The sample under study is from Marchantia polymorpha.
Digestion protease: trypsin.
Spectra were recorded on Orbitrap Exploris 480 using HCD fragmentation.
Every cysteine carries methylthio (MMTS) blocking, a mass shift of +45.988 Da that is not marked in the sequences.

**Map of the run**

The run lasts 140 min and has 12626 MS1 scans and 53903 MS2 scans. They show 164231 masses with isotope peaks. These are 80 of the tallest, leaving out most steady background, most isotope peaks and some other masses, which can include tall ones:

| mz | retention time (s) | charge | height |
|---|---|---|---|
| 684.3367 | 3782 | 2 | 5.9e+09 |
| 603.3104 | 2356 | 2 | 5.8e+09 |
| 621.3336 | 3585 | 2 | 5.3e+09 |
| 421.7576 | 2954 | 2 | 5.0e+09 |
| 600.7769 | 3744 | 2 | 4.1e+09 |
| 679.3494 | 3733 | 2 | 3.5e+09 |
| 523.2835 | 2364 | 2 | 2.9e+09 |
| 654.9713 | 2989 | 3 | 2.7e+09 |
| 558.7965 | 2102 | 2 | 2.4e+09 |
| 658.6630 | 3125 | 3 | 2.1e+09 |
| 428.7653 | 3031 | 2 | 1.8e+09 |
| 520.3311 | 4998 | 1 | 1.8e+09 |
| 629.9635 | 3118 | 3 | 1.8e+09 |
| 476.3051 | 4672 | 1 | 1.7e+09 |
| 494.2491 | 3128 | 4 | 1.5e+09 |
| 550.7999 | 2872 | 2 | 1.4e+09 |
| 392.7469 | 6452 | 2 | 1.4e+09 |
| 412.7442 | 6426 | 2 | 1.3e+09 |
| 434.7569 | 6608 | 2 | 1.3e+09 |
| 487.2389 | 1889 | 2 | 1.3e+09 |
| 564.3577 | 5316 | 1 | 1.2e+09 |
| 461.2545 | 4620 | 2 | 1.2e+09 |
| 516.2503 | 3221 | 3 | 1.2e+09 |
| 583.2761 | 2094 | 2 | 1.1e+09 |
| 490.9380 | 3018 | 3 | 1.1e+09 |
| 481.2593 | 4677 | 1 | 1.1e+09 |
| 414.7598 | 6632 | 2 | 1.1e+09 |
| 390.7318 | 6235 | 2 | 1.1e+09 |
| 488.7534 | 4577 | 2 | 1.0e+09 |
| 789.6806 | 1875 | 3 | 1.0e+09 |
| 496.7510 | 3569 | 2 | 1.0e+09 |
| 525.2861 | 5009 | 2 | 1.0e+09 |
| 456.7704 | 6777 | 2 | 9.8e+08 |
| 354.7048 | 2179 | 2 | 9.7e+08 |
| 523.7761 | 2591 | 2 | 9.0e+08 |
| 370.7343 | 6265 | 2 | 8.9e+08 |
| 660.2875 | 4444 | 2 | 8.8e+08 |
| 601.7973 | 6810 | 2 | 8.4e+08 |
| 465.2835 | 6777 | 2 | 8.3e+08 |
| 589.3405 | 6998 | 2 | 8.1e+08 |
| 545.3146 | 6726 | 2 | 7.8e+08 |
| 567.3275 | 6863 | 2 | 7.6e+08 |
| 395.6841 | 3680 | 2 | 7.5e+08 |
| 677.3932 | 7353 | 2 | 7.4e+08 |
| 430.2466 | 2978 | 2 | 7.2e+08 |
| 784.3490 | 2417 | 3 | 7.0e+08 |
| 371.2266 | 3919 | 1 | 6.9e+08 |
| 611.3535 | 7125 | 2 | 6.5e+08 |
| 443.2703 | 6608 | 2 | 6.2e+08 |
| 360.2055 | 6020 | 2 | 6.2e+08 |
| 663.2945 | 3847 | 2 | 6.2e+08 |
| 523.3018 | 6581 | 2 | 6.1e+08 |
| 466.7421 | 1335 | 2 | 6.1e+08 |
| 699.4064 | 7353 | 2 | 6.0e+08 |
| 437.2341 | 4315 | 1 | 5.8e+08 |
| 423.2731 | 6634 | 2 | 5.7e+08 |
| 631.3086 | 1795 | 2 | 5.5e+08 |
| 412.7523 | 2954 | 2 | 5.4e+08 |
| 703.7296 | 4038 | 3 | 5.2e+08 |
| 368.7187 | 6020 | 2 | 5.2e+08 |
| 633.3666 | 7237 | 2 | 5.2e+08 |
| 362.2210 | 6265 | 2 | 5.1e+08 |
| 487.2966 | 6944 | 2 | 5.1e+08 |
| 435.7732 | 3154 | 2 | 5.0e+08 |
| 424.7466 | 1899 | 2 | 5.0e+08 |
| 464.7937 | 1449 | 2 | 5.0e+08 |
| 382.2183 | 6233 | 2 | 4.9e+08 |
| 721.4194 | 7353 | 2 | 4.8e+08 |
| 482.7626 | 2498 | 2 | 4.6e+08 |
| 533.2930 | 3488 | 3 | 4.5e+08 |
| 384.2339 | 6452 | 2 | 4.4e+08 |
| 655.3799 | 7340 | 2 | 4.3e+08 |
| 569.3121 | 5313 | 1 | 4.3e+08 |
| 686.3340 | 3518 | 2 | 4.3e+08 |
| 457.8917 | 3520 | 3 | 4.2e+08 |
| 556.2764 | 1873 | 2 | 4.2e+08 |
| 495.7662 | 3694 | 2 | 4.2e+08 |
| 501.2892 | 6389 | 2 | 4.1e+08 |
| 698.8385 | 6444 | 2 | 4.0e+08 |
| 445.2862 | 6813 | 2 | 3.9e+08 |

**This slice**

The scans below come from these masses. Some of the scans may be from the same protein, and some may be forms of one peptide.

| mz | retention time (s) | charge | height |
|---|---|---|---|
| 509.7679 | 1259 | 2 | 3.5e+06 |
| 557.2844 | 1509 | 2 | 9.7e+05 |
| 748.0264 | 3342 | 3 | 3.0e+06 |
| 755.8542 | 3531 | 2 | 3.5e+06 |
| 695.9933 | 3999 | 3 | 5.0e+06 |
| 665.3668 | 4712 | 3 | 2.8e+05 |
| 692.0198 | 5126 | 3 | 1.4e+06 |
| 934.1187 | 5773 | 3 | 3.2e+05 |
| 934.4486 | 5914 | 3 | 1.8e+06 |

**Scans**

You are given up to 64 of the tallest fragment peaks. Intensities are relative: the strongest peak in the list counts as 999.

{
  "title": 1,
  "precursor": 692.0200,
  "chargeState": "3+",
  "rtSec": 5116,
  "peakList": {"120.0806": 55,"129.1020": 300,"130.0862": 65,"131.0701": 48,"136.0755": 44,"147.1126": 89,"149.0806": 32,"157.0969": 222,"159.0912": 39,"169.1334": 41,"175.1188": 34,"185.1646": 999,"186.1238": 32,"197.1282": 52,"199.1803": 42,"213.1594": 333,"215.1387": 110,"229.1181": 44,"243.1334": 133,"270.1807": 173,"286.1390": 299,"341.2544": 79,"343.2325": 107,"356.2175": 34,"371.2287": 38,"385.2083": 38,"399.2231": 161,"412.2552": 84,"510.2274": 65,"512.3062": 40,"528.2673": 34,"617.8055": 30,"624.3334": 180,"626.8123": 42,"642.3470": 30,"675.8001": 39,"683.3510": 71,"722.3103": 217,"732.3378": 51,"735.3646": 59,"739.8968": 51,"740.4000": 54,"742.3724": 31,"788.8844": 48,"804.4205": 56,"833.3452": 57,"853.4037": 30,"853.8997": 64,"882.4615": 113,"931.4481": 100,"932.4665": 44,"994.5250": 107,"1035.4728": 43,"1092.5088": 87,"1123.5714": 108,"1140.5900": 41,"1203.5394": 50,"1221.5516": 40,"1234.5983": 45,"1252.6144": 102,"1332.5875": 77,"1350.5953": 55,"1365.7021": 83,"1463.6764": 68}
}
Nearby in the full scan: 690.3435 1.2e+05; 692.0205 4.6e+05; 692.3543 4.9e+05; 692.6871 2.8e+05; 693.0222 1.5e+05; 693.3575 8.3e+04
Proposed sequence: LVGVEILEEGGKQPDS[Phospho]PVK
Confidence: firm
Source protein: Uncharacterized protein (Mp_4g15120, A0AAF6BA33)
Matched peaks: y1-H2O (129.1020), y1-NH3 (130.0862), y1 (147.1126), int VG (157.0969), int PV-CO (169.1334), a2 (185.1646), int GK (186.1238), int PV (197.1282), b2 (213.1594), int EI-CO (215.1387), int VE (229.1181), int EI (243.1334), b3 (270.1807), int GVE (286.1390), y3 (343.2325), int EIL (356.2175), int VGVE (385.2083), int GVEI (399.2231), y4-H3PO4 (412.2552), y4 (510.2274), y6-H3PO4 (624.3334), y12-H3PO4²⁺ (626.8123), y12²⁺ (675.8001), y13-H3PO4²⁺ (683.3510), y6 (722.3103), y13²⁺ (732.3378), y14-H3PO4²⁺ (739.8968), y14-H3PO4²⁺ M+1 (740.4000), y14²⁺ (788.8844), y15-H3PO4²⁺ (804.4205), y7-NH3 (833.3452), y15²⁺ (853.4037), y17-H3PO4²⁺ (882.4615), y17²⁺ (931.4481), y10-H3PO4 (994.5250), y10 (1092.5088), y11-H3PO4 (1123.5714), y11-H2O (1203.5394), y11 (1221.5516), y12-H3PO4 (1252.6144), y12-H2O (1332.5875), y12 (1350.5953), y13-H3PO4 (1365.7021), y13 (1463.6764)

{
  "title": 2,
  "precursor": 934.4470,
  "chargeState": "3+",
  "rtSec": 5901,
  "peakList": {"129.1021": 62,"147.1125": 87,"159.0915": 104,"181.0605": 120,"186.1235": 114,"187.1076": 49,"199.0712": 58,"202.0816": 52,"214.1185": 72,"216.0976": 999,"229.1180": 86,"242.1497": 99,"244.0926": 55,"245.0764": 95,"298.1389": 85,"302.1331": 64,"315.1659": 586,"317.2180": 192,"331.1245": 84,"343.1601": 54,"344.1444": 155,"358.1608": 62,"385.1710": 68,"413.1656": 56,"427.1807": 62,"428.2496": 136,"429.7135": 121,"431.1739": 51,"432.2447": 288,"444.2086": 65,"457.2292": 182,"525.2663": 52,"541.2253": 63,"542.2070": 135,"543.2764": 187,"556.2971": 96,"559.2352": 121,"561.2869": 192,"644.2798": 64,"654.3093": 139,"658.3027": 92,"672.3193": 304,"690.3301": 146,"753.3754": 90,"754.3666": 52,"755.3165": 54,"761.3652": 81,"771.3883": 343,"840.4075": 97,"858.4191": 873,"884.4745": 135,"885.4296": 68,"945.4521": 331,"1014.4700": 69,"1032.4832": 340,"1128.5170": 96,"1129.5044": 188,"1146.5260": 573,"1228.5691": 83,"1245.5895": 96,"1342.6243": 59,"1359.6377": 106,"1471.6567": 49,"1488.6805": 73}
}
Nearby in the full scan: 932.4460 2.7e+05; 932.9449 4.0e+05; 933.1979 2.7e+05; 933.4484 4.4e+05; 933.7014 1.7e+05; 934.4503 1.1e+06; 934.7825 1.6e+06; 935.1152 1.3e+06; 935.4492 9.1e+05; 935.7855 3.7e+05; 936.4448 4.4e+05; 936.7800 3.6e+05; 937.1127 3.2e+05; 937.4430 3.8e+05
Proposed sequence: SQVIDEVIQSDVENVNSSPAEEN[Deamidated]GLK
Confidence: firm
Source protein: Uncharacterized protein (Mp_4g15120, A0AAF6BA33)
Matched peaks: y1-H2O (129.1021), y1 (147.1125), int NV-CO (186.1235), b2-NH3 (199.0712), int NS (202.0816), int NV (214.1185), b2 (216.0976), int ID (229.1180), int IQ (242.1497), int EN (244.0926), int DE (245.0764), b3-NH3 (298.1389), int SDV (302.1331), b3 (315.1659), y3 (317.2180), int QSD (331.1245), int VEN (343.1601), int DEV (344.1444), int IDE (358.1608), int SPAE (385.1710), int PAEE (427.1807), b4 (428.2496), y8²⁺ (429.7135), int SDVE (431.1739), y4 (432.2447), int IQSD (444.2086), int VIDE (457.2292), b5-H2O (525.2663), int PAEEN[Deamidated] (542.2070), b5 (543.2764), y5 (561.2869), b6-H2O (654.3093), b6 (672.3193), y6 (690.3301), b7-H2O (753.3754), b7-NH3 (754.3666), y7 (761.3652), b7 (771.3883), y8-H2O (840.4075), y8 (858.4191), b8 (884.4745), y9 (945.4521), y10-H2O (1014.4700), y10 (1032.4832), y11-H2O (1128.5170), y11-NH3 (1129.5044), y11 (1146.5260), y12-NH3 (1228.5691), y12 (1245.5895), y13 (1359.6377), y14-NH3 (1471.6567), y14 (1488.6805)

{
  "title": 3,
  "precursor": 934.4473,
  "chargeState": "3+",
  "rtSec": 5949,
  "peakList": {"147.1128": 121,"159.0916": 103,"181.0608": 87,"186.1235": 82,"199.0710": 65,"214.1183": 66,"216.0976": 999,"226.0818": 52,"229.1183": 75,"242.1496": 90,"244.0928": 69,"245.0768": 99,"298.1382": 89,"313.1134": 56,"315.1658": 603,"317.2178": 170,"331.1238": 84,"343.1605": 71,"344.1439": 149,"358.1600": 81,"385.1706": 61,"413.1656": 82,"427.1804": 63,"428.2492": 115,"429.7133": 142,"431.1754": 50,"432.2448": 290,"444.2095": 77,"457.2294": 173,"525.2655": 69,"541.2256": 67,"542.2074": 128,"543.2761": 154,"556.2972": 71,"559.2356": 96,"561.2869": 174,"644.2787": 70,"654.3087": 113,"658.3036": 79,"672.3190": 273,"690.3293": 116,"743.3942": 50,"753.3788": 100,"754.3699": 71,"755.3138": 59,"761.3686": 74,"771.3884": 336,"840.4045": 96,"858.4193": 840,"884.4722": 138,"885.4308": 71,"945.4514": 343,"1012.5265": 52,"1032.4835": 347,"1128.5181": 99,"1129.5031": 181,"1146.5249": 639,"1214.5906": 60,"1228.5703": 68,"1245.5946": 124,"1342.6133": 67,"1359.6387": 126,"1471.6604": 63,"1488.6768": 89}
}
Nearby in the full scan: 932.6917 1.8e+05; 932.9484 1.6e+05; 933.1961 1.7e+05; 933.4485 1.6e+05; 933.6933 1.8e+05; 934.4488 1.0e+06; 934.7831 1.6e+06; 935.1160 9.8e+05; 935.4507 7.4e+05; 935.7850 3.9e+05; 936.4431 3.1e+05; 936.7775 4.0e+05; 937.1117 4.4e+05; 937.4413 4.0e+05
The same precursor as scan 2. Shared peaks include that scan's y8, y8²⁺, y9, y10, y11, y12, y13 and y14.
Proposed sequence: SQVIDEVIQSDVENVNSSPAEEN[Deamidated]GLK
Confidence: firm
Source protein: Uncharacterized protein (Mp_4g15120, A0AAF6BA33)
Matched peaks: y1 (147.1128), int NV-CO (186.1235), b2-NH3 (199.0710), int NV (214.1183), b2 (216.0976), int EN-H2O (226.0818), int ID (229.1183), int IQ (242.1496), int EN (244.0928), int DE (245.0768), b3-NH3 (298.1382), int QSD-H2O (313.1134), b3 (315.1658), y3 (317.2178), int QSD (331.1238), int VEN (343.1605), int DEV (344.1439), int IDE (358.1600), int SPAE (385.1706), int PAEE (427.1804), b4 (428.2492), y8²⁺ (429.7133), int SDVE (431.1754), y4 (432.2448), int IQSD (444.2095), int VIDE (457.2294), b5-H2O (525.2655), int PAEEN[Deamidated] (542.2074), b5 (543.2761), y5 (561.2869), b6-H2O (654.3087), b6 (672.3190), y6 (690.3293), a7 (743.3942), b7-H2O (753.3788), y7 (761.3686), b7 (771.3884), y8-H2O (840.4045), y8 (858.4193), b8 (884.4722), y9 (945.4514), b9 (1012.5265), y10 (1032.4835), y11-H2O (1128.5181), y11-NH3 (1129.5031), y11 (1146.5249), b11 (1214.5906), y12-NH3 (1228.5703), y12 (1245.5946), y13-NH3 (1342.6133), y13 (1359.6387), y14-NH3 (1471.6604), y14 (1488.6768)

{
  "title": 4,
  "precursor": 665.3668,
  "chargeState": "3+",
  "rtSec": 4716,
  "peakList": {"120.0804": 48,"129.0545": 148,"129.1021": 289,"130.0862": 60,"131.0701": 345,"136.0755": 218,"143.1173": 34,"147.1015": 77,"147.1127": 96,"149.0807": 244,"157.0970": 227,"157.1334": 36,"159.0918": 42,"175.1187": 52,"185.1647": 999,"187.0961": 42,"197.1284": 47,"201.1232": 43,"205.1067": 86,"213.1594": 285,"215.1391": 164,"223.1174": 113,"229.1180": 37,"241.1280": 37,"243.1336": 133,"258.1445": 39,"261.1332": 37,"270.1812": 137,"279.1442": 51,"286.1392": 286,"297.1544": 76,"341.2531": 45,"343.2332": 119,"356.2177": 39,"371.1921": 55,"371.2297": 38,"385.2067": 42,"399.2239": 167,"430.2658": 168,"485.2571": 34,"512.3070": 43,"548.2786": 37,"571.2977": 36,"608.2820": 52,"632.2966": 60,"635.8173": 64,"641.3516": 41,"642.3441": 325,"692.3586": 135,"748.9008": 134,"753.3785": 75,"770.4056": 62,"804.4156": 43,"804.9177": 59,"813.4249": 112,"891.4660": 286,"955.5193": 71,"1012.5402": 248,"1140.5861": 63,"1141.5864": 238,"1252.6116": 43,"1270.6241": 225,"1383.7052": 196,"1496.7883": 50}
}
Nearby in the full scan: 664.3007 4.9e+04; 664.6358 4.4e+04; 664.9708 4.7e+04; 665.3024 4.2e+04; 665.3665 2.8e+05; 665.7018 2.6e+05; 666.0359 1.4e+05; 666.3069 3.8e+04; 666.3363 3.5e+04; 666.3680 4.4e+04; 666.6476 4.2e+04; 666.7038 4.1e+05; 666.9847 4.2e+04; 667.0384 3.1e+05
Relative to scan 1, this peptide measures about 79.96 Da lighter. The peaks in common include scan 1's b2, b3, y1 and y3. Moved by the same mass: scan 1's y4 to 430.2658, y6 to 642.3441, y10 to 1012.5402, y11 to 1141.5864, y12 to 1270.6241.
Proposed sequence: LVGVEILEEGGKQPDSPVK
Confidence: firm
Source protein: Uncharacterized protein (Mp_4g15120, A0AAF6BA33)
Matched peaks: y1-H2O (129.1021), y1-NH3 (130.0862), y1 (147.1127), int VG (157.0970), a2 (185.1647), int PV (197.1284), int VE-CO (201.1232), b2 (213.1594), int EI-CO (215.1391), int VE (229.1180), int EI (243.1336), b3 (270.1812), int GVE (286.1392), y3 (343.2332), int EIL (356.2177), int VGVE (385.2067), int GVEI (399.2239), y4 (430.2658), int EILE (485.2571), y11²⁺ (571.2977), y12²⁺ (635.8173), y6 (642.3441), y13²⁺ (692.3586), y14²⁺ (748.9008), y7-NH3 (753.3785), y7 (770.4056), y15-H2O²⁺ (804.4156), y15-H2O²⁺ M+1 (804.9177), y15²⁺ (813.4249), y17²⁺ (891.4660), y9 (955.5193), y10 (1012.5402), y11 (1141.5864), y12-H2O (1252.6116), y12 (1270.6241), y13 (1383.7052), y14 (1496.7883)

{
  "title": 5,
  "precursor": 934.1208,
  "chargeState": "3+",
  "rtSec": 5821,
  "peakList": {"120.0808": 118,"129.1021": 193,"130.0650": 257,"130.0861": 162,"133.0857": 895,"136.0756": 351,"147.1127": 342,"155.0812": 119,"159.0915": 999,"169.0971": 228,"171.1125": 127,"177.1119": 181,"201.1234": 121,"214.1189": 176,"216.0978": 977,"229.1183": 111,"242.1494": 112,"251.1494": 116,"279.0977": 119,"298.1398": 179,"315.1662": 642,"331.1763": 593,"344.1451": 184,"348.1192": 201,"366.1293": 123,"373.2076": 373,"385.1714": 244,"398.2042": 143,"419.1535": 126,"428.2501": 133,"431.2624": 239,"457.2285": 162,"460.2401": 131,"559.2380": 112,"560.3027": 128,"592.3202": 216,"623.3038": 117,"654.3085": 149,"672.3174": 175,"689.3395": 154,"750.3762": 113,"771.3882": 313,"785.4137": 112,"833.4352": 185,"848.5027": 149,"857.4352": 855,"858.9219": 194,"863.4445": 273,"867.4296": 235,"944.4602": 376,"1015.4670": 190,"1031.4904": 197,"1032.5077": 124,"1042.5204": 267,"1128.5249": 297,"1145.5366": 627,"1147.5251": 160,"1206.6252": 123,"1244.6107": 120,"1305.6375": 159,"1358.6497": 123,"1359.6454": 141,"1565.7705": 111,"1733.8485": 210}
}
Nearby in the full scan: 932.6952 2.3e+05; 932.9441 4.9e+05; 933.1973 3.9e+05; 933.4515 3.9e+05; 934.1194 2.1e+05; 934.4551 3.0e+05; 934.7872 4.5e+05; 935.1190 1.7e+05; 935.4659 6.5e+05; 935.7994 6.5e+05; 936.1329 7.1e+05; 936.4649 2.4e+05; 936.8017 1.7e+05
Relative to scan 2, this peptide measures about 0.98 Da lighter. The peaks in common include scan 2's b2, b3, b4, b6, b7 and y1. Shifted by that mass: scan 2's y4 to 431.2624, y5 to 560.3027, y6 to 689.3395, y8 to 857.4352, y9 to 944.4602.
Proposed sequence: SQVIDEVIQSDVENVNSSPAEENGLK
Confidence: firm
Source protein: Uncharacterized protein (Mp_4g15120, A0AAF6BA33)
Matched peaks: y1-H2O (129.1021), y1-NH3 (130.0861), y1 (147.1127), int PA (169.0971), int GL (171.1125), int ID-CO (201.1234), int NV (214.1189), b2 (216.0978), int ID (229.1183), int IQ (242.1494), b3-NH3 (298.1398), b3 (315.1662), int DEV (344.1451), int SPAE (385.1714), b4 (428.2501), y4 (431.2624), int VIDE (457.2285), y5 (560.3027), b6-H2O (654.3085), b6 (672.3174), y6 (689.3395), b7 (771.3882), y8 (857.4352), y9 (944.4602), y10 (1031.4904), y11-NH3 (1128.5249), y11 (1145.5366), y12 (1244.6107), y13 (1358.6497), y13 M+1 (1359.6454)

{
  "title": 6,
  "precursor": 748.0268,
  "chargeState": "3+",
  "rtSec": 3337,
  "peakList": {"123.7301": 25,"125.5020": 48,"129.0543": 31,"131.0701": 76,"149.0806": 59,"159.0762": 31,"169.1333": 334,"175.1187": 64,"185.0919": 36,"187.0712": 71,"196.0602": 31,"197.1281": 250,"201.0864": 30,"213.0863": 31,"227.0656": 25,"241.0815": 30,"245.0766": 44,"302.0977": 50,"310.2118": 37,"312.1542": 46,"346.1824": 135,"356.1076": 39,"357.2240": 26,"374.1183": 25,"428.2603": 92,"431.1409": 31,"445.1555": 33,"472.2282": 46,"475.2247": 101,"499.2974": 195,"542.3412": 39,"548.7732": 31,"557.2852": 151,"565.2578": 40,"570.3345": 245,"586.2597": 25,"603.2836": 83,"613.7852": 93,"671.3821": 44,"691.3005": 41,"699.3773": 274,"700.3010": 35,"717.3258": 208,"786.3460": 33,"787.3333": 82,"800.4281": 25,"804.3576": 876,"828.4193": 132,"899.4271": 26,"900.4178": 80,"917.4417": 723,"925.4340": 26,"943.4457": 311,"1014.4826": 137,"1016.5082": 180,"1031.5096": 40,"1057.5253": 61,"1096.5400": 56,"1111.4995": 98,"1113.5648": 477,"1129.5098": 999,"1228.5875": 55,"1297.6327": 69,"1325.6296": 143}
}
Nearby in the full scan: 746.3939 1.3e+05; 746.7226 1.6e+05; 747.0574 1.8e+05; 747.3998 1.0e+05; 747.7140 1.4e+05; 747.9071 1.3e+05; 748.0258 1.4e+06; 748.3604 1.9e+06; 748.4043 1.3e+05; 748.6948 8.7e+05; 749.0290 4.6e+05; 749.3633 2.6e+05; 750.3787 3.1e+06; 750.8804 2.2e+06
Proposed sequence: RSLAAAEEDADPVISNQEGNR
Confidence: firm
Source protein: Uncharacterized protein (Mp_4g15120, A0AAF6BA33)
Matched peaks: int DA-CO (159.0762), int PV-CO (169.1333), y1 (175.1187), int DP-CO (185.0919), int DA (187.0712), int PV (197.1281), int AE (201.0864), int DP (213.0863), int ED-H2O (227.0656), int ED (245.0766), int DAD (302.0977), int PVI (310.2118), int DPV (312.1542), y3 (346.1824), int EED-H2O (356.1076), b3 (357.2240), int EED (374.1183), b4 (428.2603), int EDAD (431.1409), int AEED (445.1555), b9²⁺ (472.2282), y4 (475.2247), b5 (499.2974), a6 (542.3412), y10-NH3²⁺ (548.7732), y10²⁺ (557.2852), b11²⁺ (565.2578), b6 (570.3345), y5-NH3 (586.2597), y5 (603.2836), b12²⁺ (613.7852), a7 (671.3821), b7 (699.3773), y6-NH3 (700.3010), y6 (717.3258), y7-H2O (786.3460), y7-NH3 (787.3333), a8 (800.4281), y7 (804.3576), b8 (828.4193), y8-H2O (899.4271), y8-NH3 (900.4178), y8 (917.4417), b9-H2O (925.4340), b9 (943.4457), b10 (1014.4826), y9 (1016.5082), y10-NH3 (1096.5400), b11-H2O (1111.4995), y10 (1113.5648), b11 (1129.5098), y11 (1228.5875), a13 (1297.6327), b13 (1325.6296)

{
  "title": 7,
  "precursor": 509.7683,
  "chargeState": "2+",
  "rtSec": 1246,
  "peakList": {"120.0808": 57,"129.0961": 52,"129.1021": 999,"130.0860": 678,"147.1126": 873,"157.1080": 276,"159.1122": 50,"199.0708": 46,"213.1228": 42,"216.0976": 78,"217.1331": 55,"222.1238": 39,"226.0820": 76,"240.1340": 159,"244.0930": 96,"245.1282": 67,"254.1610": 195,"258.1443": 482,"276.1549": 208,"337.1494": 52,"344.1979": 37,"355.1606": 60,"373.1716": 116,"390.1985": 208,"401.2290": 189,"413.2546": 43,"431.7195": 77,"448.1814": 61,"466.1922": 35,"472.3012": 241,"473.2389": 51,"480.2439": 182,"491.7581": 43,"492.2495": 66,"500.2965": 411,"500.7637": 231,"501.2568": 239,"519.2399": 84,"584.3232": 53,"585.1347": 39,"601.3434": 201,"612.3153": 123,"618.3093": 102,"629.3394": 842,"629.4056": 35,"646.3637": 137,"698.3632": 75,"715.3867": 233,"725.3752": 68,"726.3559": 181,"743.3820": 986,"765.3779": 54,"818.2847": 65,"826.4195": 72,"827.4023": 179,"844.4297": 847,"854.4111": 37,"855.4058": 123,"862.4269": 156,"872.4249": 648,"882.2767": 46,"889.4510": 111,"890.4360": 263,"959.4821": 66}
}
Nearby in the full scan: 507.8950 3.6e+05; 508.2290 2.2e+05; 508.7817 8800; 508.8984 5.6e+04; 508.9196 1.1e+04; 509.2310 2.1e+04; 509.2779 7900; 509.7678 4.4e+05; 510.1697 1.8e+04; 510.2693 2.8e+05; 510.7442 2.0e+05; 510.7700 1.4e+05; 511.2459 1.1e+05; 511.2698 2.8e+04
Proposed sequence: RPFVENEK
Confidence: firm
Source protein: Uncharacterized protein (Mp_4g15120, A0AAF6BA33)
Matched peaks: imm. F (120.0808), y1-H2O (129.1021), y1-NH3 (130.0860), y1 (147.1126), int EN-CO (216.0976), int PF-CO (217.1331), int EN-H2O (226.0820), int EN (244.0930), int PF (245.1282), b2 (254.1610), y2-H2O (258.1443), y2 (276.1549), int PFV (344.1979), y3-NH3 (373.1716), y3 (390.1985), b3 (401.2290), y7²⁺ (431.7195), a4 (472.3012), int PFVE (473.2389), b4 (500.2965), precursor-H2O²⁺ (500.7637), precursor-NH3²⁺ (501.2568), y4 (519.2399), a5 (601.3434), b5-NH3 (612.3153), y5 (618.3093), b5 (629.3394), a6 (715.3867), b6-H2O (725.3752), b6-NH3 (726.3559), b6 (743.3820), y6 (765.3779), a7 (844.4297), b7-H2O (854.4111), b7-NH3 (855.4058), y7 (862.4269), b7 (872.4249)

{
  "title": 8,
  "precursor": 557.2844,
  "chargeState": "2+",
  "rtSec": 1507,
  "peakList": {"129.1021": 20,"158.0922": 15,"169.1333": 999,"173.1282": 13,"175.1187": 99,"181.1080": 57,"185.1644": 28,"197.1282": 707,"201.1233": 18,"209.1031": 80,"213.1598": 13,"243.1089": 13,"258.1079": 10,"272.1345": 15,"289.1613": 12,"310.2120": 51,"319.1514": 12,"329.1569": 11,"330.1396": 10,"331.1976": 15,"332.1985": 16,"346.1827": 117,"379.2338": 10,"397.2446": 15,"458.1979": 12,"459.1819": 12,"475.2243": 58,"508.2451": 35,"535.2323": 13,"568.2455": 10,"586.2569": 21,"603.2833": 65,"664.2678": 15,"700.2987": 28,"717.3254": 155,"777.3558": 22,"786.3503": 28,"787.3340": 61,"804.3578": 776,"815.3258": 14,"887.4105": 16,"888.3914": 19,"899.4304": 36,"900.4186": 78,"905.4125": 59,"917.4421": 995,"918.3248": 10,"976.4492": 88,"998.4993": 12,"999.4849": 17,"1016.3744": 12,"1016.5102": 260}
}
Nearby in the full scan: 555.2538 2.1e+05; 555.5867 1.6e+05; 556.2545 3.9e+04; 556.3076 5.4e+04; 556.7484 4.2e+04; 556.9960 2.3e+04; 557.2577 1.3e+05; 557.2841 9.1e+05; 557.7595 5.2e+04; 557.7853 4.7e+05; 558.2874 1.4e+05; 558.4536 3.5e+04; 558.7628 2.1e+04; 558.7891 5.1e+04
Compared with scan 6, this peptide measures about 1128.50 Da lighter. The peaks in common include scan 6's y1, y3, y4, y5, y6, y7, y8 and y9. Shifted by that mass: scan 6's b13 to 197.1282 (b2 here).
Proposed sequence: PVISNQEGNR
Confidence: firm
Source protein: Uncharacterized protein (Mp_4g15120, A0AAF6BA33)
Matched peaks: y1-NH3 (158.0922), a2 (169.1333), int IS-CO (173.1282), y1 (175.1187), int VI-CO (185.1644), b2 (197.1282), int IS (201.1233), int VI (213.1598), int NQ (243.1089), int QE (258.1079), y2-NH3 (272.1345), y2 (289.1613), b3 (310.2120), y3-NH3 (329.1569), int SNQ (330.1396), y3 (346.1827), b4-H2O (379.2338), b4 (397.2446), y4-NH3 (458.1979), int SNQE (459.1819), y4 (475.2243), y5-NH3 (586.2569), y5 (603.2833), y6-NH3 (700.2987), y6 (717.3254), y7-H2O (786.3503), y7-NH3 (787.3340), y7 (804.3578), y8-H2O (899.4304), y8-NH3 (900.4186), y8 (917.4421), y9-H2O (998.4993), y9-NH3 (999.4849), y9 (1016.5102)

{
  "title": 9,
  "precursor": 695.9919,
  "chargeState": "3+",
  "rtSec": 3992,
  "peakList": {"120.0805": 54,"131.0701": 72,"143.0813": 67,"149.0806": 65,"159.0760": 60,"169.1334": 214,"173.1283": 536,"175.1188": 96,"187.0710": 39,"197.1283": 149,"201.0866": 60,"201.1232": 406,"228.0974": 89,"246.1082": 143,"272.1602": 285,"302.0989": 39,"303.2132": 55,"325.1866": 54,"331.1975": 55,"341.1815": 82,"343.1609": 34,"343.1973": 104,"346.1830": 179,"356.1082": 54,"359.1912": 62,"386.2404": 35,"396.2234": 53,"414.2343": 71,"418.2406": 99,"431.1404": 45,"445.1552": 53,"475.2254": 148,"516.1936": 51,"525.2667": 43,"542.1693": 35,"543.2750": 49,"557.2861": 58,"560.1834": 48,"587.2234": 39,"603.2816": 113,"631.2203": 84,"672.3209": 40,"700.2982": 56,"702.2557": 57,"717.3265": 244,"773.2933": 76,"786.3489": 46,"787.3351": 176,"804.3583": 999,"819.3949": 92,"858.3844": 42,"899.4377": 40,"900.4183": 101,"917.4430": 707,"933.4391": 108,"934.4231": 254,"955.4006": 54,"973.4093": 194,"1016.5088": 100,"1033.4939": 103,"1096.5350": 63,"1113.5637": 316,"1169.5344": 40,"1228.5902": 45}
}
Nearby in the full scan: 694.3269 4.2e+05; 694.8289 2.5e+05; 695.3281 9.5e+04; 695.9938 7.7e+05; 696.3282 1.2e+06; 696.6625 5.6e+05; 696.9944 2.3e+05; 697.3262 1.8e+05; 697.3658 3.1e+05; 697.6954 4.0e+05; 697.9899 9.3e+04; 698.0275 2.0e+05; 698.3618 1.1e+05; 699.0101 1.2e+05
Relative to scan 6, this peptide measures about 156.10 Da lighter. Shared peaks include that scan's y5, y6, y7, y8, y9, y10, y10²⁺ and y11. Moved by the same mass: that scan's b3 to 201.1232 (b2 here), b4 to 272.1602 (b3 here), b5 to 343.1973 (b4 here), b6 to 414.2343 (b5 here), b7 to 543.2750 (b6 here).
Proposed sequence: SLAAAEEDADPVISNQEGNR
Confidence: firm
Source protein: Uncharacterized protein (Mp_4g15120, A0AAF6BA33)
Matched peaks: int AA (143.0813), int DA-CO (159.0760), int PV-CO (169.1334), a2 (173.1283), y1 (175.1188), int DA (187.0710), int PV (197.1283), int AE (201.0866), b2 (201.1232), b3 (272.1602), int DAD (302.0989), b4-H2O (325.1866), int AAAE (343.1609), b4 (343.1973), y3 (346.1830), a5 (386.2404), b5-H2O (396.2234), b5 (414.2343), int EDAD (431.1404), int AEED (445.1552), y4 (475.2254), b6-H2O (525.2667), b6 (543.2750), y10²⁺ (557.2861), y5 (603.2816), b7 (672.3209), y6-NH3 (700.2982), y6 (717.3265), y7-H2O (786.3489), y7 (804.3583), b9 (858.3844), y8-H2O (899.4377), y8-NH3 (900.4183), y8 (917.4430), y18-H2O²⁺ (934.4231), b10-H2O (955.4006), b10 (973.4093), y9 (1016.5088), y10-NH3 (1096.5350), y10 (1113.5637), b12 (1169.5344), y11 (1228.5902)

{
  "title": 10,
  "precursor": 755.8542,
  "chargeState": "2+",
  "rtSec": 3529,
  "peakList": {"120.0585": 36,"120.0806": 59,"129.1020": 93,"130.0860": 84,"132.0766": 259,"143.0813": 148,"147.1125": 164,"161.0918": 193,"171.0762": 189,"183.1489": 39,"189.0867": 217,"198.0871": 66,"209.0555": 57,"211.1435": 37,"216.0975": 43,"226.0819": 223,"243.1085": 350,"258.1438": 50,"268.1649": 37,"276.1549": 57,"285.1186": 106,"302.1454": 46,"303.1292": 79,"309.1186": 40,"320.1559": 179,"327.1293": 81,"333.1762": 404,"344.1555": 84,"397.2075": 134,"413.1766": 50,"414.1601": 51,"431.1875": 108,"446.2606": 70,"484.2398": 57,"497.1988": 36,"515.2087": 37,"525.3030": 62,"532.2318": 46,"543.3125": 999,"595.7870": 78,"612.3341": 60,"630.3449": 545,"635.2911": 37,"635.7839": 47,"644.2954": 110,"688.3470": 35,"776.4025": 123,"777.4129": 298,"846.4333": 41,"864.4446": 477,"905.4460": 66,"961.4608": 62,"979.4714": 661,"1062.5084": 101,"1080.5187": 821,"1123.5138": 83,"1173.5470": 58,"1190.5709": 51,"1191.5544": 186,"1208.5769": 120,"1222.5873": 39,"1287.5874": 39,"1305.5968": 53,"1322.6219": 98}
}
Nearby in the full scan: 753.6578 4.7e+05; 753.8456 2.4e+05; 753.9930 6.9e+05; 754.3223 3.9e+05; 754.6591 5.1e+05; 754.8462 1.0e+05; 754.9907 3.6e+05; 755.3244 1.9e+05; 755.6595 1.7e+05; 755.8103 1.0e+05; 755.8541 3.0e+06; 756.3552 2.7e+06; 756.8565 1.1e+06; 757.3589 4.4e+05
Proposed sequence: STNQTDSFSPLGEK
Confidence: firm
Source protein: Uncharacterized protein (Mp_4g15120, A0AAF6BA33)
Matched peaks: imm. F (120.0806), y1-H2O (129.1020), y1-NH3 (130.0860), y1 (147.1125), a2 (161.0918), b2-H2O (171.0762), int PL-CO (183.1489), b2 (189.0867), int TN-H2O (198.0871), int PL (211.1435), int TN (216.0975), int NQ (243.1085), y2-H2O (258.1438), int PLG (268.1649), y2 (276.1549), b3-H2O (285.1186), b3 (303.1292), y3 (333.1762), int TNQ (344.1555), int PLGE (397.2075), b4-H2O (413.1766), b4-NH3 (414.1601), b4 (431.1875), y4 (446.2606), b5-NH3 (515.2087), y5-H2O (525.3030), b5 (532.2318), y5 (543.3125), y11-H2O²⁺ (595.7870), y6-H2O (612.3341), y6 (630.3449), y7 (777.4129), y8-H2O (846.4333), y8 (864.4446), y9-H2O (961.4608), y9 (979.4714), y10-H2O (1062.5084), y10 (1080.5187), y11-H2O (1190.5709), y11-NH3 (1191.5544), y11 (1208.5769), y12-NH3 (1305.5968), y12 (1322.6219)

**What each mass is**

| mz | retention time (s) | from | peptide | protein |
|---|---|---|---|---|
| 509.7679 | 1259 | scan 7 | RPFVENEK | Uncharacterized protein (A0AAF6BA33) |
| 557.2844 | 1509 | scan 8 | PVISNQEGNR | Uncharacterized protein (A0AAF6BA33) |
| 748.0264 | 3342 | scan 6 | RSLAAAEEDADPVISNQEGNR | Uncharacterized protein (A0AAF6BA33) |
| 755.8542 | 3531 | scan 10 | STNQTDSFSPLGEK | Uncharacterized protein (A0AAF6BA33) |
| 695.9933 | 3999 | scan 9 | SLAAAEEDADPVISNQEGNR | Uncharacterized protein (A0AAF6BA33) |
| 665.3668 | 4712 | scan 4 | LVGVEILEEGGKQPDSPVK | Uncharacterized protein (A0AAF6BA33) |
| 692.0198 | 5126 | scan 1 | LVGVEILEEGGKQPDS[Phospho]PVK | Uncharacterized protein (A0AAF6BA33) |
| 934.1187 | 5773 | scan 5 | SQVIDEVIQSDVENVNSSPAEENGLK | Uncharacterized protein (A0AAF6BA33) |
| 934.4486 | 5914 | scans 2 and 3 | SQVIDEVIQSDVENVNSSPAEEN[Deamidated]GLK | Uncharacterized protein (A0AAF6BA33) |

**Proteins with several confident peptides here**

- Scans 1, 2, 3, 4, 5, 6, 7, 8, 9 and 10: 7 peptides of Uncharacterized protein (Mp_4g15120, A0AAF6BA33). These scans cover residues 1188-1201, 1235-1253, 1266-1273, 1281-1306 and 1334-1354 of its 1483 residues.